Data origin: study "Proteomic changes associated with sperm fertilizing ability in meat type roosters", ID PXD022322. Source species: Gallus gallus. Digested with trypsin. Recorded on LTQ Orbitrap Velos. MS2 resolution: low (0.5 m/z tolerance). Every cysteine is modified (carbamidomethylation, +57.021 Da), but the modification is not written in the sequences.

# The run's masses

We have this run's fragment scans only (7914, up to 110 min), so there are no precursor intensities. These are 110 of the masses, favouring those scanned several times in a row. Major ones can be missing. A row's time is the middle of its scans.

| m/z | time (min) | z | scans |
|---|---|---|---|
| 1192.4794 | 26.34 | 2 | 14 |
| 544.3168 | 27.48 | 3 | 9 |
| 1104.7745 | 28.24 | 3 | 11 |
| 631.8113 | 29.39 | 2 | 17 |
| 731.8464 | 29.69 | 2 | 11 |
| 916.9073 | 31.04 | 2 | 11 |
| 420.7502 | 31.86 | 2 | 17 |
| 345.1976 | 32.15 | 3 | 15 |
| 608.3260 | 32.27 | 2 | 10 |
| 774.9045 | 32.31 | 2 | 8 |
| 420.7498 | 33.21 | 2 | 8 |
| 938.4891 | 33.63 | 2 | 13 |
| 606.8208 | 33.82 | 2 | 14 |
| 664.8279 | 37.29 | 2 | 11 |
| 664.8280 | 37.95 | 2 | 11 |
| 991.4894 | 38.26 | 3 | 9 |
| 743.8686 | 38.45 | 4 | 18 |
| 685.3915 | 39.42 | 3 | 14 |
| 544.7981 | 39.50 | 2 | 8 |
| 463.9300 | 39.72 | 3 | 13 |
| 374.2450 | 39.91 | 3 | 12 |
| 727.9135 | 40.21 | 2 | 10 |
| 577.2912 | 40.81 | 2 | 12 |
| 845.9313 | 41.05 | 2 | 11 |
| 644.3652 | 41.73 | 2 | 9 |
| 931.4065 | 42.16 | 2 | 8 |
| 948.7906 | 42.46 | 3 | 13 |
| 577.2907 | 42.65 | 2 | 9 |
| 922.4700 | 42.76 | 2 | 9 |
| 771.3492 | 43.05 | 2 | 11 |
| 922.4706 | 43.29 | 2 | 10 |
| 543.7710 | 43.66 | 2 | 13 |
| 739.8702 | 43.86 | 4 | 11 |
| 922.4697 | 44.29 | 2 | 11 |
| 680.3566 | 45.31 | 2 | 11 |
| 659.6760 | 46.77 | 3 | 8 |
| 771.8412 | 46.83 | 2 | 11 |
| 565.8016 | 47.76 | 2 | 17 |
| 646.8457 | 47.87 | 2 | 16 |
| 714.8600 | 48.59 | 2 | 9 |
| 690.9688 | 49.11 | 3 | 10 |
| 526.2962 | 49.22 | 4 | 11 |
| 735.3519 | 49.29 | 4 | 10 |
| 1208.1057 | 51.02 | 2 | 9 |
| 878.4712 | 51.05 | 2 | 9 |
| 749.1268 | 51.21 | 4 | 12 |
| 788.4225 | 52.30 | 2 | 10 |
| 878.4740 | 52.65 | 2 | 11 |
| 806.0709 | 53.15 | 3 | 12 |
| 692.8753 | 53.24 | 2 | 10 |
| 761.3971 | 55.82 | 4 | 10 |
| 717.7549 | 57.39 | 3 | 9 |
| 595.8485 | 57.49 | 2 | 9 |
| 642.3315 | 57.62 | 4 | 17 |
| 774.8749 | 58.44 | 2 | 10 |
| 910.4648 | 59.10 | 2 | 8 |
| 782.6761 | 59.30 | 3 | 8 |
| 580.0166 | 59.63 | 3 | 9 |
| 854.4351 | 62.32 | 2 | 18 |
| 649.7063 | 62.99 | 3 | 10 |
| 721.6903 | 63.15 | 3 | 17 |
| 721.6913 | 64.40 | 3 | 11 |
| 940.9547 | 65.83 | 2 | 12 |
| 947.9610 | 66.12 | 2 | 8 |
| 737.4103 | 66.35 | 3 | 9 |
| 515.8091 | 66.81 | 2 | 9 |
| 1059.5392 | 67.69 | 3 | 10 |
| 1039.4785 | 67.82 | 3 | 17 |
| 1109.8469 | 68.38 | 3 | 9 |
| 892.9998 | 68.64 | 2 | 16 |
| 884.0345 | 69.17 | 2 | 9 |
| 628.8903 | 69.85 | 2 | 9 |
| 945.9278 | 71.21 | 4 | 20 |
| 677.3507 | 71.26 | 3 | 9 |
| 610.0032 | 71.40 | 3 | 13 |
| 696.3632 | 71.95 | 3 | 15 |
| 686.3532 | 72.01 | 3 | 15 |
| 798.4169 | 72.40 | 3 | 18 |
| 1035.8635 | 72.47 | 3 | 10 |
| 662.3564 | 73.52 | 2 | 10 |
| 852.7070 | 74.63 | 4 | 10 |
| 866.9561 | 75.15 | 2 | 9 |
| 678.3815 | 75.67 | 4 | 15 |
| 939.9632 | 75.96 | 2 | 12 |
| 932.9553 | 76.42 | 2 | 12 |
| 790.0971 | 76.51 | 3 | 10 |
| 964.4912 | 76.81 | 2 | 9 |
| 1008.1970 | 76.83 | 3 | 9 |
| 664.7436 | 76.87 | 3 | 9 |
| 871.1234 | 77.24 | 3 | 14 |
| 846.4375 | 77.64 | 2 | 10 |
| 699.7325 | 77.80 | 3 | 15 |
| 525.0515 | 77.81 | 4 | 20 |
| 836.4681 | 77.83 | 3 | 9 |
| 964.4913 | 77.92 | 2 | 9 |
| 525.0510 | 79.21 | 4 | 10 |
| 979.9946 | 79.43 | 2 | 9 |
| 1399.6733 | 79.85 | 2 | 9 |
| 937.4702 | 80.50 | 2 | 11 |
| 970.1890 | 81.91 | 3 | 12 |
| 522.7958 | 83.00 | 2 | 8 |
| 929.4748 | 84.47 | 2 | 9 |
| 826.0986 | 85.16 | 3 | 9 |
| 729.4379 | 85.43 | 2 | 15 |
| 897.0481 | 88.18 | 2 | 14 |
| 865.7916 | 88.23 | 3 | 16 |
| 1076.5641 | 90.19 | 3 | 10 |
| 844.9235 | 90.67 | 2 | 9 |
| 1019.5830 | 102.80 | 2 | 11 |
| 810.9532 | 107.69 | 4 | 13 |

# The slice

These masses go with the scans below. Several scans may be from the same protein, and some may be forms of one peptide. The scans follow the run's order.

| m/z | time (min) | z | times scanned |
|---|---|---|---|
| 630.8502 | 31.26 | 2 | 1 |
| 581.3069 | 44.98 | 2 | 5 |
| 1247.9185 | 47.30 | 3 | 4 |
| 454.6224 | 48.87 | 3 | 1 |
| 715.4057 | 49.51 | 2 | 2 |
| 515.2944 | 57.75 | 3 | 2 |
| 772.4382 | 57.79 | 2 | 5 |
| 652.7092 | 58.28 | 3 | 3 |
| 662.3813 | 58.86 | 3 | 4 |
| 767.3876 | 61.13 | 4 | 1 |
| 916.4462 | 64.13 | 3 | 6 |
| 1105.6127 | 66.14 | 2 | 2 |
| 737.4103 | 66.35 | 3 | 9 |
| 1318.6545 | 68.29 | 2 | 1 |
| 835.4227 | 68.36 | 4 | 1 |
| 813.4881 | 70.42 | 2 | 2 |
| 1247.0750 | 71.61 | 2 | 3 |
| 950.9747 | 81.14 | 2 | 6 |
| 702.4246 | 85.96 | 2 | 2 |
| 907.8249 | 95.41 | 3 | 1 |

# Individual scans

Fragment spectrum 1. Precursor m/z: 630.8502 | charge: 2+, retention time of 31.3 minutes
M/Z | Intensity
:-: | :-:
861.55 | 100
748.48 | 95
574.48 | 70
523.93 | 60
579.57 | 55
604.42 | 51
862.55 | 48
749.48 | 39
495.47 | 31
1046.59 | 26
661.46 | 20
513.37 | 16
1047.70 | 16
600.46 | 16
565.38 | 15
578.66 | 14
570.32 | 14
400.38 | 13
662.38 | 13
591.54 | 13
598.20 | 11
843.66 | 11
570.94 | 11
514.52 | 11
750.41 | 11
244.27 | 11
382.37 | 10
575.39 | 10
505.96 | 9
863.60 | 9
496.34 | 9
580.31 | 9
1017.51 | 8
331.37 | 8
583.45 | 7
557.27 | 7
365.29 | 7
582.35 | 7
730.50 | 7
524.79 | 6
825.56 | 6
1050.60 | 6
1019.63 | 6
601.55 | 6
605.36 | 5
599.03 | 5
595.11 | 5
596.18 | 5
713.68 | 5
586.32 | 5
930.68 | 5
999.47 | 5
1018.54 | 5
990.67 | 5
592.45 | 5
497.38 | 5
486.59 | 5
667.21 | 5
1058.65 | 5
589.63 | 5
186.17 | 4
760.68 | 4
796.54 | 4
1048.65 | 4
Best candidate: LTGKLSGWSSPK
Probability: 0.99
Fragment matches: y2 or a3 at 244.27, b4-H2O at 382.37, b4 at 400.38, b5-H2O or y9++ at 495.47, b5 at 513.37, y10++ at 523.93, y11-H2O++ at 565.38, y11++ at 574.48, b6-NH3 at 583.45, y5-H2O at 586.32, b6 at 600.46, b6 isotope at 601.55, y5 at 604.42, y5 isotope at 605.36, y6 at 661.46, y7-H2O at 730.50, y7 at 748.48, y7 isotope at 749.48, b8-H2O at 825.56, b8 at 843.66, y8 at 861.55, y8 isotope at 862.55, b9 at 930.68, b10 at 1017.51, b10 isotope at 1018.54, y10 at 1046.59, y10 isotope at 1047.70

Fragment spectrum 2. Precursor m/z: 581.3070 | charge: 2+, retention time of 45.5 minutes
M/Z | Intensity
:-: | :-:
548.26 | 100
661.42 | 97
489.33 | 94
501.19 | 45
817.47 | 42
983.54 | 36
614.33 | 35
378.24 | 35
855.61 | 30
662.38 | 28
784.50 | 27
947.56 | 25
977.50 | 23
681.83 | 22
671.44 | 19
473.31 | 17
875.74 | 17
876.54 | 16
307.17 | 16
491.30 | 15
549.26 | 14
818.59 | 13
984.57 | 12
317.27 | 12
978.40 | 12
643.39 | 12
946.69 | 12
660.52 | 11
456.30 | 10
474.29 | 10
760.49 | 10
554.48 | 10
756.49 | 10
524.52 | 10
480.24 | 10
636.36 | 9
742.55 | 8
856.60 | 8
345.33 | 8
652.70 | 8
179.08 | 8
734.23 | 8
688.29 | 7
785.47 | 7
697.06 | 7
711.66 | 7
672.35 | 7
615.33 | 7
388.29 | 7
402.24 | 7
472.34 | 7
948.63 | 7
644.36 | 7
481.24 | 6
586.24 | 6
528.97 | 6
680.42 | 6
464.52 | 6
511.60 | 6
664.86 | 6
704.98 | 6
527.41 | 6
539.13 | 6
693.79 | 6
Best candidate: LACGVIGIAKC
Probability: 0.99
Fragment matches: y1 at 179.08, y2 at 307.17, a3 at 317.27, b3 at 345.33, y3 at 378.24, b4 at 402.24, y4-H2O or a5 at 473.31, y9++ at 489.33, y4 at 491.30, b5 at 501.19, y5 at 548.26, y5 isotope at 549.26, b6 at 614.33, b6 isotope at 615.33, a7 or y6-H2O at 643.39, y6 at 661.42, y6 isotope at 662.38, b7 at 671.44, b7 isotope at 672.35, a8 at 756.49, y7 at 760.49, b8 at 784.50, b8 isotope at 785.47, y8 at 817.47, y8 isotope at 818.59, b9 at 855.61, b9 isotope at 856.60, y9 at 977.50, y9 isotope at 978.40, b10 at 983.54, b10 isotope at 984.57

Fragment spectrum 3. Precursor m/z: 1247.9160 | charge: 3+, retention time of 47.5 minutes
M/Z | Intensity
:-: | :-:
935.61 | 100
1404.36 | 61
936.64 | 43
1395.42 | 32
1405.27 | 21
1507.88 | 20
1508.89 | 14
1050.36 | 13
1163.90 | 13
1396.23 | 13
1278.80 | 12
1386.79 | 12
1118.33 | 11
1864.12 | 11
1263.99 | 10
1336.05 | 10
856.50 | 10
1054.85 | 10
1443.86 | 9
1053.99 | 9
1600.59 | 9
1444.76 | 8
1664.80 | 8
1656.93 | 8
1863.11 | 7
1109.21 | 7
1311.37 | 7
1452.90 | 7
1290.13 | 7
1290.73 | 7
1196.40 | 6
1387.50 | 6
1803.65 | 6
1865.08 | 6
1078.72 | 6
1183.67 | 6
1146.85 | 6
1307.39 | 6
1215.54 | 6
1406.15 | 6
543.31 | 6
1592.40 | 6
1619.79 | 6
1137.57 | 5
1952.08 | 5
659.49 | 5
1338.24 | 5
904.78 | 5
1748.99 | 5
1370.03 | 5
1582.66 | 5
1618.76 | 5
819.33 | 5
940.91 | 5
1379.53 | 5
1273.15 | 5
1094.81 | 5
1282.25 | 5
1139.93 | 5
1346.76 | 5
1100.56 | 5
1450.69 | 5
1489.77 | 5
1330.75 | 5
Best candidate: HGGYKPTDEHKTDLNADNLQGGDDLDPNYVLSSR
Probability: 0.90
Fragment matches: b5 at 543.31, b8 at 856.50, y8 at 935.61, y8 isotope at 936.64, b19++ at 1053.99, b20-H2O++ at 1109.21, b20++ at 1118.33, y10 at 1163.90, y11 at 1278.80, b24++ at 1290.13, b25++ at 1346.76, y25++ at 1379.53, b26-H2O++ at 1395.42, b26++ at 1404.36, y26++ or b27-H2O++ at 1443.86, y13 at 1450.69, b27++ at 1452.90, y14-H2O at 1489.77, y14 at 1507.88, y14 isotope at 1508.89, y29++ at 1600.59, y16 at 1748.99, y17 at 1863.11

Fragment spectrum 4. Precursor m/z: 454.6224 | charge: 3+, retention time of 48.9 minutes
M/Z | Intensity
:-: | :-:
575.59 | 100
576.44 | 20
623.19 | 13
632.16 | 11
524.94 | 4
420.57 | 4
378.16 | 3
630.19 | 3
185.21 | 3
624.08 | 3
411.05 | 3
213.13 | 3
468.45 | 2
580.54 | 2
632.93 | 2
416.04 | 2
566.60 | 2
Best candidate: VLTLDLYKKLR
Probability: 0.99
Fragment matches: a2 at 185.21, b2 at 213.13, y6++ at 411.05, y7++ at 468.45, y8++ at 524.94, y9++ at 575.59, y10-H2O++ or y10-NH3++ at 623.19, y10++ at 632.16

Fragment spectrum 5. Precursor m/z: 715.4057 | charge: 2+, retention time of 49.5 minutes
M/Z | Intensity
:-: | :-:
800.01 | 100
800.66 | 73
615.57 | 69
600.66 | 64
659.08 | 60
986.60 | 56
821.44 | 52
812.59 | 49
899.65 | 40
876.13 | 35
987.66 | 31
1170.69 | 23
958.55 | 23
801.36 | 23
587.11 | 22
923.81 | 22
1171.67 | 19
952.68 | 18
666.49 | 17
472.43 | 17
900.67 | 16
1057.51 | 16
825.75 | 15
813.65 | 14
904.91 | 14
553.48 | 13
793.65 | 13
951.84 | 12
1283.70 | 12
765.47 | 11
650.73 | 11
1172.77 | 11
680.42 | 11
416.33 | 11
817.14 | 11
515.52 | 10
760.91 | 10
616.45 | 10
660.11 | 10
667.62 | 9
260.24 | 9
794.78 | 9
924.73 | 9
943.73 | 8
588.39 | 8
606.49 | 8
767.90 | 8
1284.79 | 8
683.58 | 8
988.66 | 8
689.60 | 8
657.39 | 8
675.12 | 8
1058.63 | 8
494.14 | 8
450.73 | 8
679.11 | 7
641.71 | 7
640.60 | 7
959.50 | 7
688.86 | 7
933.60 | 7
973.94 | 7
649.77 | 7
Best candidate: LSGWSSPKDVILK
Probability: 0.99
Fragment matches: y2 at 260.24, a4 at 416.33, y4 at 472.43, y9++ at 494.14, y10++ at 587.11, y11++ at 615.57, y12++ at 659.08, y7 at 812.59, y7 isotope at 813.65, y8 at 899.65, y8 isotope at 900.67, b9 at 958.55, b9 isotope at 959.50, y9 at 986.60, y9 isotope at 987.66, b10 at 1057.51, b10 isotope at 1058.63, b11 at 1170.69, b11 isotope at 1171.67, y10 at 1172.77, b12 at 1283.70, b12 isotope at 1284.79

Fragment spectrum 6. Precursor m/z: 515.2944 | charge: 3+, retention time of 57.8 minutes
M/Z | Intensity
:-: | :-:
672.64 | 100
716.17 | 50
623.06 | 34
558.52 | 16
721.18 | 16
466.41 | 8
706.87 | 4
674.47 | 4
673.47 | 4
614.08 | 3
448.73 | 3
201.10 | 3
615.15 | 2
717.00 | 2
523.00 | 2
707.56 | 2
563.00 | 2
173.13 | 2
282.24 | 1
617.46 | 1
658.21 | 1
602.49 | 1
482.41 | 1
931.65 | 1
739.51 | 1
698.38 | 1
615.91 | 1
Best candidate: LSVEALGSLGGDLKGK
Probability: 0.99
Fragment matches: b2 at 201.10, y14+++ at 448.73, y10++ at 466.41, y12++ at 558.52, y13-H2O++ at 614.08, y13++ at 623.06, y14++ at 672.64, y7 at 674.47, y15-H2O++ at 706.87, y15++ at 716.17, y10 at 931.65

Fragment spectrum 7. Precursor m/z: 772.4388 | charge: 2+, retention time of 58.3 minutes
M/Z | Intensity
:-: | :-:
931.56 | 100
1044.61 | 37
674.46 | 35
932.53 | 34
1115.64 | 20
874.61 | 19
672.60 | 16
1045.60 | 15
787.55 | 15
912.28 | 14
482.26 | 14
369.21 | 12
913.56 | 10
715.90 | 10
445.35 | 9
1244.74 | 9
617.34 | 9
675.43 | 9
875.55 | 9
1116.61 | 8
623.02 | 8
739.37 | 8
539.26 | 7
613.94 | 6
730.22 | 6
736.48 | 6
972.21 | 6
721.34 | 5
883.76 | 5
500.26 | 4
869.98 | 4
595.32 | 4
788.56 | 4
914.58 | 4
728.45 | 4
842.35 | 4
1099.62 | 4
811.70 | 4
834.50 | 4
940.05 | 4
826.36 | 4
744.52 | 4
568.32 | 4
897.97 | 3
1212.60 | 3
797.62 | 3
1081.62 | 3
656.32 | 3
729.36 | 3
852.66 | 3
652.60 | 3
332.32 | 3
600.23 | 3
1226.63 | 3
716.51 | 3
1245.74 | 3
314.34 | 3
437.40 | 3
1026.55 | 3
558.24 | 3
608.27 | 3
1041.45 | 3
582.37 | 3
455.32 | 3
The same neutral mass as scan 6, in a different charge state and at about the same time. Shared peaks include scan 6's y7, y10, y13++, y14++ and y15++.
Best candidate: LSVEALGSLGGDLKGK
Probability: 0.99
Fragment matches: y3-H2O at 314.34, y3 at 332.32, y4 at 445.35, b5-H2O at 482.26, b5 at 500.26, b6-H2O at 595.32, y6 at 617.34, y13++ at 623.02, y7-H2O at 656.32, y14++ at 672.60, y7 at 674.46, y7 isotope at 675.43, y15++ at 715.90, b8-H2O at 739.37, y8 at 787.55, y8 isotope at 788.56, y9 at 874.61, y9 isotope at 875.55, y10-H2O at 913.56, y10 at 931.56, y10 isotope at 932.53, y11-H2O at 1026.55, y11 at 1044.61, y11 isotope at 1045.60, b12-H2O at 1081.62, b12 at 1099.62, y12 at 1115.64, y12 isotope at 1116.61, b13 at 1212.60, y13-H2O at 1226.63, y13 at 1244.74, y13 isotope at 1245.74

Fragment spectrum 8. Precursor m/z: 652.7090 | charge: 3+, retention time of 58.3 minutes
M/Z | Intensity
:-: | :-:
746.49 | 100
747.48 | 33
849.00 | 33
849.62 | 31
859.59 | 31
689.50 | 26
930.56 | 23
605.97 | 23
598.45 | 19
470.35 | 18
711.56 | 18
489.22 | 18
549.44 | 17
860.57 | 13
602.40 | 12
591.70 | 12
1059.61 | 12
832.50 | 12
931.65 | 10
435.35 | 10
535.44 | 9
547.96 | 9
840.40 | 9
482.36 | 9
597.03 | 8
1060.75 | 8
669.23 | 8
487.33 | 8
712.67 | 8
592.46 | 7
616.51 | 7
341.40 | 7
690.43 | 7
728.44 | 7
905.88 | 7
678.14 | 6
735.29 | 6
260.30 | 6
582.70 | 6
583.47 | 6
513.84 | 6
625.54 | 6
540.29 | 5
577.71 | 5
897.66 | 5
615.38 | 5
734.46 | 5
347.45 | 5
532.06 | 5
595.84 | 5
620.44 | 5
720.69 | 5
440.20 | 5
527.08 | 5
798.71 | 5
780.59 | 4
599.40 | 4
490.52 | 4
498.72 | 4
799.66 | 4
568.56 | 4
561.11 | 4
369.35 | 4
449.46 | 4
Best candidate: RAIEKLSVEALGSLGGDLK
Probability: 0.99
Fragment matches: y2 at 260.30, b3 at 341.40, b4 at 470.35, y5 at 489.22, b9++ at 513.84, b10++ at 549.44, b11-H2O++ at 597.03, b5 at 598.45, b5 isotope at 599.40, y6 at 602.40, b11++ at 605.97, b13++ at 678.14, y7 at 689.50, y7 isotope at 690.43, b6 at 711.56, b6 isotope at 712.67, y8-H2O at 728.44, b14++ at 734.46, y8 at 746.49, y8 isotope at 747.48, b7-H2O at 780.59, b17++ at 849.00, y9 at 859.59, y9 isotope at 860.57, b8 at 897.66, y10 at 930.56, y10 isotope at 931.65, y11 at 1059.61, y11 isotope at 1060.75

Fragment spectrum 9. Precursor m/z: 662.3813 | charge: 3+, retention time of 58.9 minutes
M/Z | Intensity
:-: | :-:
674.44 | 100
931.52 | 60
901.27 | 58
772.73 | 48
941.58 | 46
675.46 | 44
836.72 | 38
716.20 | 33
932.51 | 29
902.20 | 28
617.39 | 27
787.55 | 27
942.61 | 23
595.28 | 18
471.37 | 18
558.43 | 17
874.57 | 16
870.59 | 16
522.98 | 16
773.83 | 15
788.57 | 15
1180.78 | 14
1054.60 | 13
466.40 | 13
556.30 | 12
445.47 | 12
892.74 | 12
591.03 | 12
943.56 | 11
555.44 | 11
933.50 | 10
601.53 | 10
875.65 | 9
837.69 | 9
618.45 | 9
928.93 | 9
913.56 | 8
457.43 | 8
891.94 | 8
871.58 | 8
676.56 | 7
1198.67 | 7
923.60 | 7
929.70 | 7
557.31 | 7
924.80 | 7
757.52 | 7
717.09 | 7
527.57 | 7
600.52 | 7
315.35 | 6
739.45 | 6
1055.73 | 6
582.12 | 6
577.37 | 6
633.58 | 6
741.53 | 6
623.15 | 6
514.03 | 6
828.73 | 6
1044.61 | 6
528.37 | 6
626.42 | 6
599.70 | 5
Against scan 7, this peptide measures about 441.26 Da heavier. Recurring here: scan 7's y6, y7, y8, y9, y10, y11, y13++ and y15++. Moved by the same mass: scan 7's b5 to 941.58 (b9 here).
Best candidate: AIEKLSVEALGSLGGDLKGK
Probability: 0.99
Fragment matches: y3-NH3 at 315.35, y4 at 445.47, y10-H2O++ at 457.43, y10++ at 466.40, b9++ at 471.37, y11-H2O++ at 514.03, y11++ at 522.98, b5 at 555.44, b11++ at 556.30, y12++ at 558.43, b12-H2O++ at 591.03, y6 at 617.39, y6 isotope at 618.45, y13++ at 623.15, y7 at 674.44, y7 isotope at 675.46, y15++ at 716.20, b7 at 741.53, y16++ at 772.73, y8 at 787.55, y8 isotope at 788.57, y17++ at 836.72, b8 at 870.59, b8 isotope at 871.58, y9 at 874.57, y9 isotope at 875.65, y18++ at 901.27, a9 or y10-H2O at 913.56, b9-H2O at 923.60, y10 at 931.52, y10 isotope at 932.51, b9 at 941.58, b9 isotope at 942.61, y11 at 1044.61, b10 at 1054.60, b10 isotope at 1055.73, b12 at 1198.67

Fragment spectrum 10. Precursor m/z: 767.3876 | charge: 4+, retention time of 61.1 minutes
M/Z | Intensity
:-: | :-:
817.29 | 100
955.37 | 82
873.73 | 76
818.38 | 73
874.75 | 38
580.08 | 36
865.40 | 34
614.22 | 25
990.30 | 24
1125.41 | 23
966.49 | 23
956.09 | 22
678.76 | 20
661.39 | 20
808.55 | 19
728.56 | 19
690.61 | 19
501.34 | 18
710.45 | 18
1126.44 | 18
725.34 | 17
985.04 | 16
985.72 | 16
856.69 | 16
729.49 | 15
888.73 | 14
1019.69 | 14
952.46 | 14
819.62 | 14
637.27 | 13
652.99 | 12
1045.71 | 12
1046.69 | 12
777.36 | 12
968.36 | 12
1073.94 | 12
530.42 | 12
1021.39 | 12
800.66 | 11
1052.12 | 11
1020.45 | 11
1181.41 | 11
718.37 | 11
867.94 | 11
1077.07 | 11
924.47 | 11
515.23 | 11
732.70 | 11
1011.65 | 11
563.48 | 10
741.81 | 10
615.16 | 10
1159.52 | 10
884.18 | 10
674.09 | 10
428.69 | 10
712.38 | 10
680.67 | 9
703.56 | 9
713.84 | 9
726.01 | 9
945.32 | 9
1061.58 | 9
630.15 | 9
Best candidate: VAM[+15.9949]SHFEPNEYINYEKLEKNINIVR
Probability: 0.99
Fragment matches: y4 at 501.34, b10++ at 580.08, b11++ or a6 at 661.39, y6-H2O at 710.45, y6 at 728.56, y13++ at 817.29, y7 or b14++ at 856.69, y14++ at 873.73, y15++ at 955.37, b16++ at 985.04, y8 at 985.72, y16++ at 1019.69, y18++ at 1125.41

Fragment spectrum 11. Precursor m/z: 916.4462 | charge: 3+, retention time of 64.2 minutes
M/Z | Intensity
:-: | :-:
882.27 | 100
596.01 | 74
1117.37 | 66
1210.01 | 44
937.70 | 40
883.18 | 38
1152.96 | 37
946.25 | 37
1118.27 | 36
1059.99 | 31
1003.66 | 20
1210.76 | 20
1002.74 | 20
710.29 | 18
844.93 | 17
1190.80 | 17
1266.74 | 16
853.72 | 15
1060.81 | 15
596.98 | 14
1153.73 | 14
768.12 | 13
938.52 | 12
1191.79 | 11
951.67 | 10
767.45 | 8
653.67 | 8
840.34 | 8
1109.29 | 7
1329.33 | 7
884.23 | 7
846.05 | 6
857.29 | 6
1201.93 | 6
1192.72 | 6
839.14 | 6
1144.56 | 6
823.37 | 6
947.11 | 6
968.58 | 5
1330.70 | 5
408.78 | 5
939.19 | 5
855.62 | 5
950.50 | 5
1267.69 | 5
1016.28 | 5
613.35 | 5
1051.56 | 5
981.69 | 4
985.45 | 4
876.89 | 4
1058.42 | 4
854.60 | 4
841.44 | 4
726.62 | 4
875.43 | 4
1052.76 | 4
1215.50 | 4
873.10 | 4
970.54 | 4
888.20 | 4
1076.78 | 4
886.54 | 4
Best candidate: TDLNADNLQGGDDLDPNYVLSSRVR
Probability: 0.99
Fragment matches: y7++ at 408.78, y10++ at 596.01, y11++ at 653.67, y12++ at 710.29, y13++ at 767.45, b8-NH3 at 840.34, b8-NH3 isotope at 841.44, y15++ at 853.72, b8 at 857.29, y16++ at 882.27, y17++ at 946.25, b9 at 985.45, y18++ at 1002.74, y19++ at 1059.99, y20++ at 1117.37, y21++ at 1152.96, y10 at 1190.80, y10 isotope at 1191.79, y22++ at 1210.01

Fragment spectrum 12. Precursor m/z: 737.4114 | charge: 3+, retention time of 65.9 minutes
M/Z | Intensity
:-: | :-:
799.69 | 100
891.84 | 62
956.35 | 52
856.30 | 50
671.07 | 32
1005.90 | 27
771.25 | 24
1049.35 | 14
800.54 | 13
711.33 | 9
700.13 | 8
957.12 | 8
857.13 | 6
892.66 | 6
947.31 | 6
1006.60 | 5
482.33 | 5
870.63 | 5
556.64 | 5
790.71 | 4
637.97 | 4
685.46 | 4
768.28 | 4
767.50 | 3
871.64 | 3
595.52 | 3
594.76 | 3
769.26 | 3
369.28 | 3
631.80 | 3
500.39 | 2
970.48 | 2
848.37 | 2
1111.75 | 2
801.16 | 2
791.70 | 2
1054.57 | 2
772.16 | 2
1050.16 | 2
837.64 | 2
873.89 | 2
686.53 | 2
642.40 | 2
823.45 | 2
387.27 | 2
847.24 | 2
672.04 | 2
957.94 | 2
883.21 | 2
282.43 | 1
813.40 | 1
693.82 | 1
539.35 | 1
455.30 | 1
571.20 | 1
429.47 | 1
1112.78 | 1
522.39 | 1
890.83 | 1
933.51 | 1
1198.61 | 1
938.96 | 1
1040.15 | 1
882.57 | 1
Compared with scan 7, the neutral mass is about 666.35 Da heavier. The peaks in common include scan 7's b5. Shifted by that mass, divided by the ion's charge: scan 7's y4 to 1111.75 (y9 here), y13++ to 956.35 (y18++ here), y14++ to 1005.90 (y19++ here), y15++ to 1049.35 (y20++ here).
Best candidate: LSVEALGSLGGDLKGKYYALR
Probability: 0.99
Fragment matches: b5-H2O at 482.33, b5 at 500.39, y9++ at 556.64, b6-H2O at 595.52, y18+++ at 637.97, y12++ or b14++ at 671.07, y5 at 685.46, y5 isotope at 686.53, y14++ at 771.25, y15++ at 799.69, y16++ at 856.30, y17++ at 891.84, y18++ at 956.35, y19++ at 1005.90, y20++ at 1049.35, y9 at 1111.75, y9 isotope at 1112.78

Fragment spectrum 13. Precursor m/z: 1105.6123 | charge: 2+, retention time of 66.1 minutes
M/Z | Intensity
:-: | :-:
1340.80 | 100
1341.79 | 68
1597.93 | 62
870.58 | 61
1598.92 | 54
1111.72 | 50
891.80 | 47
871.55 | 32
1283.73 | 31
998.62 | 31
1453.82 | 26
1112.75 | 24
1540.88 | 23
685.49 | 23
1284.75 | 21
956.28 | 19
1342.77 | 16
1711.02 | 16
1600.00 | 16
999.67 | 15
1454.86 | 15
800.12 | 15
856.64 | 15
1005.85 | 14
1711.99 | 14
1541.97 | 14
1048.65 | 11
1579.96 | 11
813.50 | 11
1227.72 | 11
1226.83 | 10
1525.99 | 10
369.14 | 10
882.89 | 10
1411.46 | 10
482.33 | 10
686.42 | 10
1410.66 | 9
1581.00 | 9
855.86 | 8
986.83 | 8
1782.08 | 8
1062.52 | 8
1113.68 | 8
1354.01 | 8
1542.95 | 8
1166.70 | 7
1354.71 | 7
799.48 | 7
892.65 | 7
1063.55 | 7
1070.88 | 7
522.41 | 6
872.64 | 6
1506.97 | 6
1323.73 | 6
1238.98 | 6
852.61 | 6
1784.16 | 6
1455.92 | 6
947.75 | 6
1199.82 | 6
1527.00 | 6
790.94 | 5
The same neutral mass as scan 12, in a different charge state and at about the same time. Shared peaks include that scan's y5, y9, y15++, y17++, y18++ and y19++.
Best candidate: LSVEALGSLGGDLKGKYYALR
Probability: 0.99
Fragment matches: b5-H2O at 482.33, y4 at 522.41, y5 at 685.49, y5 isotope at 686.42, y15++ at 799.48, y6 at 813.50, y7 or b9 at 870.58, y17++ at 891.80, y18++ at 956.28, y8 at 998.62, y8 isotope at 999.67, y19++ at 1005.85, y9 at 1111.72, y9 isotope at 1112.75, y10 at 1226.83, y11 at 1283.73, y11 isotope at 1284.75, y12 at 1340.80, y12 isotope at 1341.79, y13 at 1453.82, y13 isotope at 1454.86, b16 at 1525.99, b16 isotope at 1527.00, y14 at 1540.88, y14 isotope at 1541.97, y15-H2O at 1579.96, y15-H2O isotope at 1581.00, y15 at 1597.93, y15 isotope at 1598.92, y16 at 1711.02, y16 isotope at 1711.99, y17 at 1782.08

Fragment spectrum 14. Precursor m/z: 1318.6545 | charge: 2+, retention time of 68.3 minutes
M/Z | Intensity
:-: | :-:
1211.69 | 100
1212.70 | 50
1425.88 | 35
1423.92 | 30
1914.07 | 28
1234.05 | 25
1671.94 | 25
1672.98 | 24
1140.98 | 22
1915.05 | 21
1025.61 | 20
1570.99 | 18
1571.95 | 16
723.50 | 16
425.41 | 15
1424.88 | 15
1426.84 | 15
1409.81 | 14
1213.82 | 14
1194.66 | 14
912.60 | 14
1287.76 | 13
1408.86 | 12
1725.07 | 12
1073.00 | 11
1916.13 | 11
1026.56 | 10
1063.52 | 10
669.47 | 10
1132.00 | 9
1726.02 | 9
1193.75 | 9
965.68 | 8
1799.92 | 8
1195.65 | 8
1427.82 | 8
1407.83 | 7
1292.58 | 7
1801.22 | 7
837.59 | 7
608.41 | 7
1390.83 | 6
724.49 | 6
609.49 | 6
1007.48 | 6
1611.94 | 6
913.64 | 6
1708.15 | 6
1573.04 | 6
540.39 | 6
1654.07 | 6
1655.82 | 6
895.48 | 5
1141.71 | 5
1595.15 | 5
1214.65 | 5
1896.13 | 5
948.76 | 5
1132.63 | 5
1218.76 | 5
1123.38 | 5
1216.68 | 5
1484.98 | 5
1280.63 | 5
Best candidate: GIWHNDNKTFLVWINEEDHLR
Probability: 0.99
Fragment matches: y3 at 425.41, y4 at 540.39, b5 at 608.41, y5 at 669.47, b6 at 723.50, b6 isotope at 724.49, b7 at 837.59, y7-NH3 at 895.48, y7 at 912.60, y7 isotope at 913.64, b8 at 965.68, y8 at 1025.61, y8 isotope at 1026.56, y18++ at 1140.98, y9-H2O at 1193.75, y9-NH3 at 1194.66, y9 at 1211.69, y9 isotope at 1212.70, y19++ at 1234.05, b12-H2O at 1407.83, b12-NH3 at 1408.86, y11 at 1423.92, y11 isotope at 1424.88, b12 at 1425.88, b12 isotope at 1426.84, y12 at 1570.99, y12 isotope at 1571.95, b13 at 1611.94, y13-H2O at 1654.07, y13 at 1671.94, y13 isotope at 1672.98, b14-NH3 at 1708.15, b14 at 1725.07, b14 isotope at 1726.02, y15-H2O at 1896.13, y15 at 1914.07, y15 isotope at 1915.05

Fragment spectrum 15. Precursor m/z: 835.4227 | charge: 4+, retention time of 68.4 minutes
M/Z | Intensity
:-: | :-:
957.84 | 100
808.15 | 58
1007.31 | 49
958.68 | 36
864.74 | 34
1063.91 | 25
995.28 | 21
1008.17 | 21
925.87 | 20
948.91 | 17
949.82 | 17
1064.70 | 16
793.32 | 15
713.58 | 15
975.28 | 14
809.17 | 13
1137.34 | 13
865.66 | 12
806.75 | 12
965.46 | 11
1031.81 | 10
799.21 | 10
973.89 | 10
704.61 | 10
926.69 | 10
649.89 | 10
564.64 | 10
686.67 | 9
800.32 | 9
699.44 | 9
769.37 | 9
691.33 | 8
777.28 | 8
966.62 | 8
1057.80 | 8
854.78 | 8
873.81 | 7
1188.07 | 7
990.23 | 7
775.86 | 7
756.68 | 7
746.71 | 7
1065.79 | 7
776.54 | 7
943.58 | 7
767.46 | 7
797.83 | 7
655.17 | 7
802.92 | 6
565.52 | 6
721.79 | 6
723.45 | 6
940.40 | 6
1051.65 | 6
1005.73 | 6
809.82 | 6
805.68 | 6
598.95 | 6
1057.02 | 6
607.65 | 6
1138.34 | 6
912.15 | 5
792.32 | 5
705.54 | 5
Best candidate: GIWHNDNKTFLVWINEEDHLRVISM[+15.9949]QK
Probability: 0.98
Fragment matches: b12++ at 713.58, b6 at 723.45, b13++ at 806.75, y13++ at 808.15, y14++ at 864.74, y15++ at 957.84, b8 at 965.46, y16++ at 1007.31, y17++ at 1063.91, y18++ at 1137.34

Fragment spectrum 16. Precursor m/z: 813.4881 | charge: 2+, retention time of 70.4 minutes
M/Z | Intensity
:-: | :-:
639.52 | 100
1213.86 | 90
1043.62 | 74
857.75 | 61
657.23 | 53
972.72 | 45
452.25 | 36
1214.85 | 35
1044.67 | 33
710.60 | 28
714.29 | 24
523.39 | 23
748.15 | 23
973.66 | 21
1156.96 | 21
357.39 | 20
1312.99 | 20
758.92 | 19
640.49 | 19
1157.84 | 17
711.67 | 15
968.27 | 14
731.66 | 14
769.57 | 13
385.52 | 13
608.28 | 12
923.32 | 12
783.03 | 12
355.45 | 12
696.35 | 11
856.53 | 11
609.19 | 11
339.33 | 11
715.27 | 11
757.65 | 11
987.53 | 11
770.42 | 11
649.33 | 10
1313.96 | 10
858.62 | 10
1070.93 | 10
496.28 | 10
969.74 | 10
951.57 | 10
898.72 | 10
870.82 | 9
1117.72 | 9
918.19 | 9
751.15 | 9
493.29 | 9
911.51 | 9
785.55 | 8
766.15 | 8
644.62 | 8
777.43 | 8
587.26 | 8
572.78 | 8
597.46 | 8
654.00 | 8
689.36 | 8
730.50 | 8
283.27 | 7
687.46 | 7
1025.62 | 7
Best candidate: LSIVGLADFAPGKPLK
Probability: 0.99
Fragment matches: y3-H2O at 339.33, y3 at 357.39, a4 at 385.52, y6 at 639.52, y6 isotope at 640.49, y13++ at 657.23, y7 at 710.60, y7 isotope at 711.67, b8 at 769.57, y8 at 857.75, y8 isotope at 858.62, b9-H2O at 898.72, b10-H2O at 969.74, y9 at 972.72, y9 isotope at 973.66, y10-H2O at 1025.62, y10 at 1043.62, y10 isotope at 1044.67, y11 at 1156.96, y11 isotope at 1157.84, y12 at 1213.86, y12 isotope at 1214.85, y13 at 1312.99, y13 isotope at 1313.96

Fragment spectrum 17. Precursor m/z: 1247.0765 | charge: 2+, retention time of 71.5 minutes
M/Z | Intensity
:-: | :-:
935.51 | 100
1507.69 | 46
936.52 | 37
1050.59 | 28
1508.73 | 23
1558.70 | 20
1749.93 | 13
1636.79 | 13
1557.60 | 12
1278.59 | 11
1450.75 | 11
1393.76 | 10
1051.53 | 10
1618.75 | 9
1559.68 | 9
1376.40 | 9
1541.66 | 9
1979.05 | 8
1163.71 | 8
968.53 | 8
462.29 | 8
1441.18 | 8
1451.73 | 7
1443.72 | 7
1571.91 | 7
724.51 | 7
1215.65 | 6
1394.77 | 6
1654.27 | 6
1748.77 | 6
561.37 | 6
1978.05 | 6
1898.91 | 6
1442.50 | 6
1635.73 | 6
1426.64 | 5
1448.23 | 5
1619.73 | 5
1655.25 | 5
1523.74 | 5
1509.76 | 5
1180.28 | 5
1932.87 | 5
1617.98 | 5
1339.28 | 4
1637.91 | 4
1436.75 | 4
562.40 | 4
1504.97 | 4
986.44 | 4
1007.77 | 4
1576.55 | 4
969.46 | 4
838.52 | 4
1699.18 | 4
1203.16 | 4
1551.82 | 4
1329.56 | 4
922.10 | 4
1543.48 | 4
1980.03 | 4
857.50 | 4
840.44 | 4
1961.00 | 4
Relative to scan 3, this peptide measures about 1248.59 Da lighter. Recurring here: that scan's y8, y10, y11, y13 and y14.
Best candidate: TDLNADNLQ[+0.9840]GGDDLDPNYVLSSR
Probability: 0.90
Fragment matches: y4 at 462.29, y5 at 561.37, y6 at 724.51, y7 at 838.52, b8-NH3 at 840.44, b8 at 857.50, y8 at 935.51, y8 isotope at 936.52, b9-H2O at 968.53, b9 at 986.44, y9 at 1050.59, y9 isotope at 1051.53, y10 at 1163.71, b12 at 1215.65, y11 at 1278.59, y12 at 1393.76, y12 isotope at 1394.77, b14-NH3 at 1426.64, b14 at 1443.72, y13 at 1450.75, y13 isotope at 1451.73, y14 at 1507.69, y14 isotope at 1508.73, b15-NH3 at 1541.66, b15 at 1558.70, b15 isotope at 1559.68, y15-H2O at 1618.75, y15 at 1636.79, y16 at 1749.93, b18 at 1932.87, y18-H2O at 1961.00, y18 at 1979.05, y18 isotope at 1980.03

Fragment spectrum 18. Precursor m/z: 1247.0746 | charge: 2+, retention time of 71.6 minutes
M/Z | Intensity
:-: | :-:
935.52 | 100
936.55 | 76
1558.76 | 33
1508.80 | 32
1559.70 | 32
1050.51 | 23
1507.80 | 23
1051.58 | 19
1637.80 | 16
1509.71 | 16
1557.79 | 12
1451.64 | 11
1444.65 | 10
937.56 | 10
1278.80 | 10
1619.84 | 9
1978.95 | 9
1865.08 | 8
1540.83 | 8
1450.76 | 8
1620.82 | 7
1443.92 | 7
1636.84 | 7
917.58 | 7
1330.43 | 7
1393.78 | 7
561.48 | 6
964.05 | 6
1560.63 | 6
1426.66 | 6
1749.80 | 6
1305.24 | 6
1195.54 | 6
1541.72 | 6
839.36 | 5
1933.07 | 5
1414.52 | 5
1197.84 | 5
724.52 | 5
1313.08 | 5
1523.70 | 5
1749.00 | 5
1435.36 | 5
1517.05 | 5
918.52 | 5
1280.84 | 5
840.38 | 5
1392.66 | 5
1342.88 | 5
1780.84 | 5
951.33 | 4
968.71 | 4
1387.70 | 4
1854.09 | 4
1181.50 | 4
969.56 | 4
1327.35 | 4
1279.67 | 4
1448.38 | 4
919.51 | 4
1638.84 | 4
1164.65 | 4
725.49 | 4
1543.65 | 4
The same precursor as scan 17 and at about the same time. Recurring here: scan 17's y9, y11, y12, y13, y14, y15, y16 and y18.
Best candidate: TDLNADNLQ[+0.9840]GGDDLDPNYVLSSR
Probability: 0.90
Fragment matches: y5 at 561.48, y6 at 724.52, b8-H2O at 839.36, y8-H2O at 917.58, y8 at 935.52, y8 isotope at 936.55, y9 at 1050.51, y9 isotope at 1051.58, y11 at 1278.80, y11 isotope at 1279.67, y12 at 1393.78, b14-NH3 at 1426.66, y13 at 1450.76, y14 at 1507.80, b15-H2O at 1540.83, b15 at 1558.76, b15 isotope at 1559.70, y15-NH3 at 1619.84, y15-NH3 isotope at 1620.82, y15 at 1636.84, b16-H2O at 1637.80, y16 at 1749.80, y18 at 1978.95

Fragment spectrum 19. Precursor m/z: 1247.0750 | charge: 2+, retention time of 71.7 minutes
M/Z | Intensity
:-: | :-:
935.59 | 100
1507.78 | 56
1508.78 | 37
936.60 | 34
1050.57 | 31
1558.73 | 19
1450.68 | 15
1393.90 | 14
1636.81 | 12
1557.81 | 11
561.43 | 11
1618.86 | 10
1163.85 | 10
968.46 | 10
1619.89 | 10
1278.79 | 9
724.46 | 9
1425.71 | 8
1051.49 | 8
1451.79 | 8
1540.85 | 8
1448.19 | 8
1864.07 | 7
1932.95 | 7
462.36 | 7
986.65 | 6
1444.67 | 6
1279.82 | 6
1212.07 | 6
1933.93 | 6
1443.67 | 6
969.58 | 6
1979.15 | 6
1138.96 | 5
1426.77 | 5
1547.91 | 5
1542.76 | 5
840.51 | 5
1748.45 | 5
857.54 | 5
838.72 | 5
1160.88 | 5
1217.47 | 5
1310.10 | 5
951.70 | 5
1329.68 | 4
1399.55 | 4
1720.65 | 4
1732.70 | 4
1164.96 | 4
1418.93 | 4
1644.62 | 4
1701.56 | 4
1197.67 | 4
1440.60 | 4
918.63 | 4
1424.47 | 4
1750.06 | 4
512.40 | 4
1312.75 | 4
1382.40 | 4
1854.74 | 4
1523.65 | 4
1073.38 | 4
Same precursor as scan 18 and at about the same time. The peaks in common include that scan's y8, y9, y11, y12, y13, y14, y15 and y16.
Best candidate: TDLNADNLQ[+0.9840]GGDDLDPNYVLSSR
Probability: 0.98
Fragment matches: y4 at 462.36, y5 at 561.43, y6 at 724.46, y7 at 838.72, b8-NH3 at 840.51, b8 at 857.54, y8-NH3 at 918.63, y8 at 935.59, y8 isotope at 936.60, b9-H2O at 968.46, b9 at 986.65, y9 at 1050.57, y9 isotope at 1051.49, y10 at 1163.85, y10 isotope at 1164.96, b12-H2O at 1197.67, y11 at 1278.79, y11 isotope at 1279.82, b13-H2O at 1312.75, y12 at 1393.90, b14-H2O at 1425.71, b14 at 1443.67, b14 isotope at 1444.67, y13 at 1450.68, y13 isotope at 1451.79, y14 at 1507.78, y14 isotope at 1508.78, b15-H2O at 1540.85, b15 at 1558.73, y15-H2O at 1618.86, y15-H2O isotope at 1619.89, y15 at 1636.81, y16 at 1750.06, y17 at 1864.07, b18 at 1932.95, b18 isotope at 1933.93

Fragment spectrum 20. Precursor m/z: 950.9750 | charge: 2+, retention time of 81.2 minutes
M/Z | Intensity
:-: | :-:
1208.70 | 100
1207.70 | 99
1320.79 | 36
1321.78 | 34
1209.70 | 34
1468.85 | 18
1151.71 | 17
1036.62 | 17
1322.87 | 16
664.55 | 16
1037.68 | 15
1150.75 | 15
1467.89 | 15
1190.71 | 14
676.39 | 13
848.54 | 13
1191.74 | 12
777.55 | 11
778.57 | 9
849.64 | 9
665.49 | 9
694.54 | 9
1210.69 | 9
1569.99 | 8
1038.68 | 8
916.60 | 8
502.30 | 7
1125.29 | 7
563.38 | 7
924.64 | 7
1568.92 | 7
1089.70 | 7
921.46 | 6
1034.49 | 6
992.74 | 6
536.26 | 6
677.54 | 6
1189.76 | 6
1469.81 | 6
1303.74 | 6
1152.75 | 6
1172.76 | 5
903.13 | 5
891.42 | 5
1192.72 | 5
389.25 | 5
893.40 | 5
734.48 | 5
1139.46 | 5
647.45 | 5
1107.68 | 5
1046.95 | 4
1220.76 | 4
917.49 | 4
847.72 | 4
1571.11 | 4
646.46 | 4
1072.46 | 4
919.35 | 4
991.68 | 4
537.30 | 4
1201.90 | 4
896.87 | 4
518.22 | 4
Best candidate: FLQKCENWMKFLEK
Probability: 0.90
Fragment matches: y4-H2O at 518.22, y4 at 536.26, y5-H2O at 646.46, y5-NH3 at 647.45, y5 at 664.55, y5 isotope at 665.49, y6-H2O at 777.55

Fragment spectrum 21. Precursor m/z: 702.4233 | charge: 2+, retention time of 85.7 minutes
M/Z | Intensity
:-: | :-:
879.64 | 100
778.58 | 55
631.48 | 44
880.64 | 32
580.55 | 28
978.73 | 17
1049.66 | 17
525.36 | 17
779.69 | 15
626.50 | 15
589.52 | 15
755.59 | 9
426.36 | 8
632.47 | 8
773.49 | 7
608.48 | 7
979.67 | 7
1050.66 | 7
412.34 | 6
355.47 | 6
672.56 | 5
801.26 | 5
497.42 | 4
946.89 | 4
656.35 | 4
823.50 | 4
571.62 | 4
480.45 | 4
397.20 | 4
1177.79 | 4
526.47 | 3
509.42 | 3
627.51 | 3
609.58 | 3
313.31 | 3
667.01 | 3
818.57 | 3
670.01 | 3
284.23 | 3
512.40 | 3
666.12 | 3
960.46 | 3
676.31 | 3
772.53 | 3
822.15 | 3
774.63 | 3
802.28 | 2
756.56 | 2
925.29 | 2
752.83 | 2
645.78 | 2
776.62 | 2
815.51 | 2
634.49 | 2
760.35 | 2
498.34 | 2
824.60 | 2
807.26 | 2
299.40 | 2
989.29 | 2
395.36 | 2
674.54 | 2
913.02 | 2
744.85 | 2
Best candidate: LAKLYLEELRR
Probability: 0.35
Not ruled out: something else, probability 0.65
Fragment matches: b4 at 426.36, b5 at 589.52, y6 at 815.51, y7 at 978.73, y7 isotope at 979.67

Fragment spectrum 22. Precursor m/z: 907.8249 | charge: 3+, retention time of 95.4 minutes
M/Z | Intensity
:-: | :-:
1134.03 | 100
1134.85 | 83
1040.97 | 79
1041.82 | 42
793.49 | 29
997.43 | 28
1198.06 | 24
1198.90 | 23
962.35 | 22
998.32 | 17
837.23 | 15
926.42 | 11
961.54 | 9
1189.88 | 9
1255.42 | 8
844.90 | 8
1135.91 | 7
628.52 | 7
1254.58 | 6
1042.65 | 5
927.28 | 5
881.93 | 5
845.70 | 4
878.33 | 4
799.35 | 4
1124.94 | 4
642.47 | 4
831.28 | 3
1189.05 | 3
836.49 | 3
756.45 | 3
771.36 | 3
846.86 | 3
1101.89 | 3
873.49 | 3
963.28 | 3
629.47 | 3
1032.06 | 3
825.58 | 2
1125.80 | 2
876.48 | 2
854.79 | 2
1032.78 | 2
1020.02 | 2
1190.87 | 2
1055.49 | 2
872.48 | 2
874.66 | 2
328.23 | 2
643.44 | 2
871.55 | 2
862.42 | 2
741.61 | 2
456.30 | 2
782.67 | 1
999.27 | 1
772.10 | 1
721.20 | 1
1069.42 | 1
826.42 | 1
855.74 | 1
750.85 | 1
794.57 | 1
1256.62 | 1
Best candidate: DVLQWSAAYFTALSKGELLPVKER
Probability: 0.99
Fragment matches: y5 at 628.52, y5 isotope at 629.47, b5 at 642.47, b5 isotope at 643.44, y14++ at 771.36, y15++ at 844.90, y7 at 854.79, y7 isotope at 855.74, y16++ at 926.42, y17++ at 961.54, y18++ at 997.43, y19++ at 1040.97, y20++ at 1134.03, y21++ at 1198.06

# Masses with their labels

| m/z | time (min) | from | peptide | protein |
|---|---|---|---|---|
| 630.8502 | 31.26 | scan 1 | LTGKLSGWSSPK | ACO2 |
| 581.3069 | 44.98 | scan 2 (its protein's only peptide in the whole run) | LACGVIGIAKC | SOD1 (rests on one peptide) |
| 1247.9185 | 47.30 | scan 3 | HGGYKPTDEHKTDLNADNLQGGDDLDPNYVLSSR | CKB |
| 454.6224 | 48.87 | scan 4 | VLTLDLYKKLR | CKB |
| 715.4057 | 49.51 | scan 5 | LSGWSSPKDVILK | ACO2 |
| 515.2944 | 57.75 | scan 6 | LSVEALGSLGGDLKGK | CKB |
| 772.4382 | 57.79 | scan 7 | LSVEALGSLGGDLKGK | CKB |
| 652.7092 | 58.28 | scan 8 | RAIEKLSVEALGSLGGDLK | CKB |
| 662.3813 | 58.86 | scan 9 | AIEKLSVEALGSLGGDLKGK | CKB |
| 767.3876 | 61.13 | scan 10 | VAM[+15.9949]SHFEPNEYINYEKLEKNINIVR | ACO2 |
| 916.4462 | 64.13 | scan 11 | TDLNADNLQGGDDLDPNYVLSSRVR | CKB |
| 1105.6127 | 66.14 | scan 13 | LSVEALGSLGGDLKGKYYALR | CKB |
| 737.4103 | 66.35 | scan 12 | LSVEALGSLGGDLKGKYYALR | CKB |
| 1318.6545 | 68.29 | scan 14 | GIWHNDNKTFLVWINEEDHLR | CKB |
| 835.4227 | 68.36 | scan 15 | GIWHNDNKTFLVWINEEDHLRVISM[+15.9949]QK | CKB |
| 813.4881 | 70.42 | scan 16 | LSIVGLADFAPGKPLK | ACO2 |
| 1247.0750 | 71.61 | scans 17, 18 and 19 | TDLNADNLQ[+0.9840]GGDDLDPNYVLSSR | CKB |
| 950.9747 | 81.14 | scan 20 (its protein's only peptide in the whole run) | FLQKCENWMKFLEK | SYNE2 (rests on one peptide) |
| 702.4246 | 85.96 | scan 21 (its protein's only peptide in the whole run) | LAKLYLEELRR (only a guess) | RRP9, if the peptide is right (rests on one peptide) |
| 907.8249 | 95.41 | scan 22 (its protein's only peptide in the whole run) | DVLQWSAAYFTALSKGELLPVKER | ROPN1L (rests on one peptide) |

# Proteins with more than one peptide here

- Scans 1, 5, 10 and 16: 4 peptides of Aconitate hydratase, mitochondrial (ACO2, Q8AYI3). These scans cover residues 34-58, 236-252 and 726-741 of its 785 residues.
- Scans 3, 4, 6, 7, 8, 9, 11, 12, 13, 14, 15, 17, 18 and 19: 10 peptides of Creatine kinase B-type (CKB, P05122). These scans cover residues 33-43, 97-132, 152-177 and 216-242 of its 381 residues.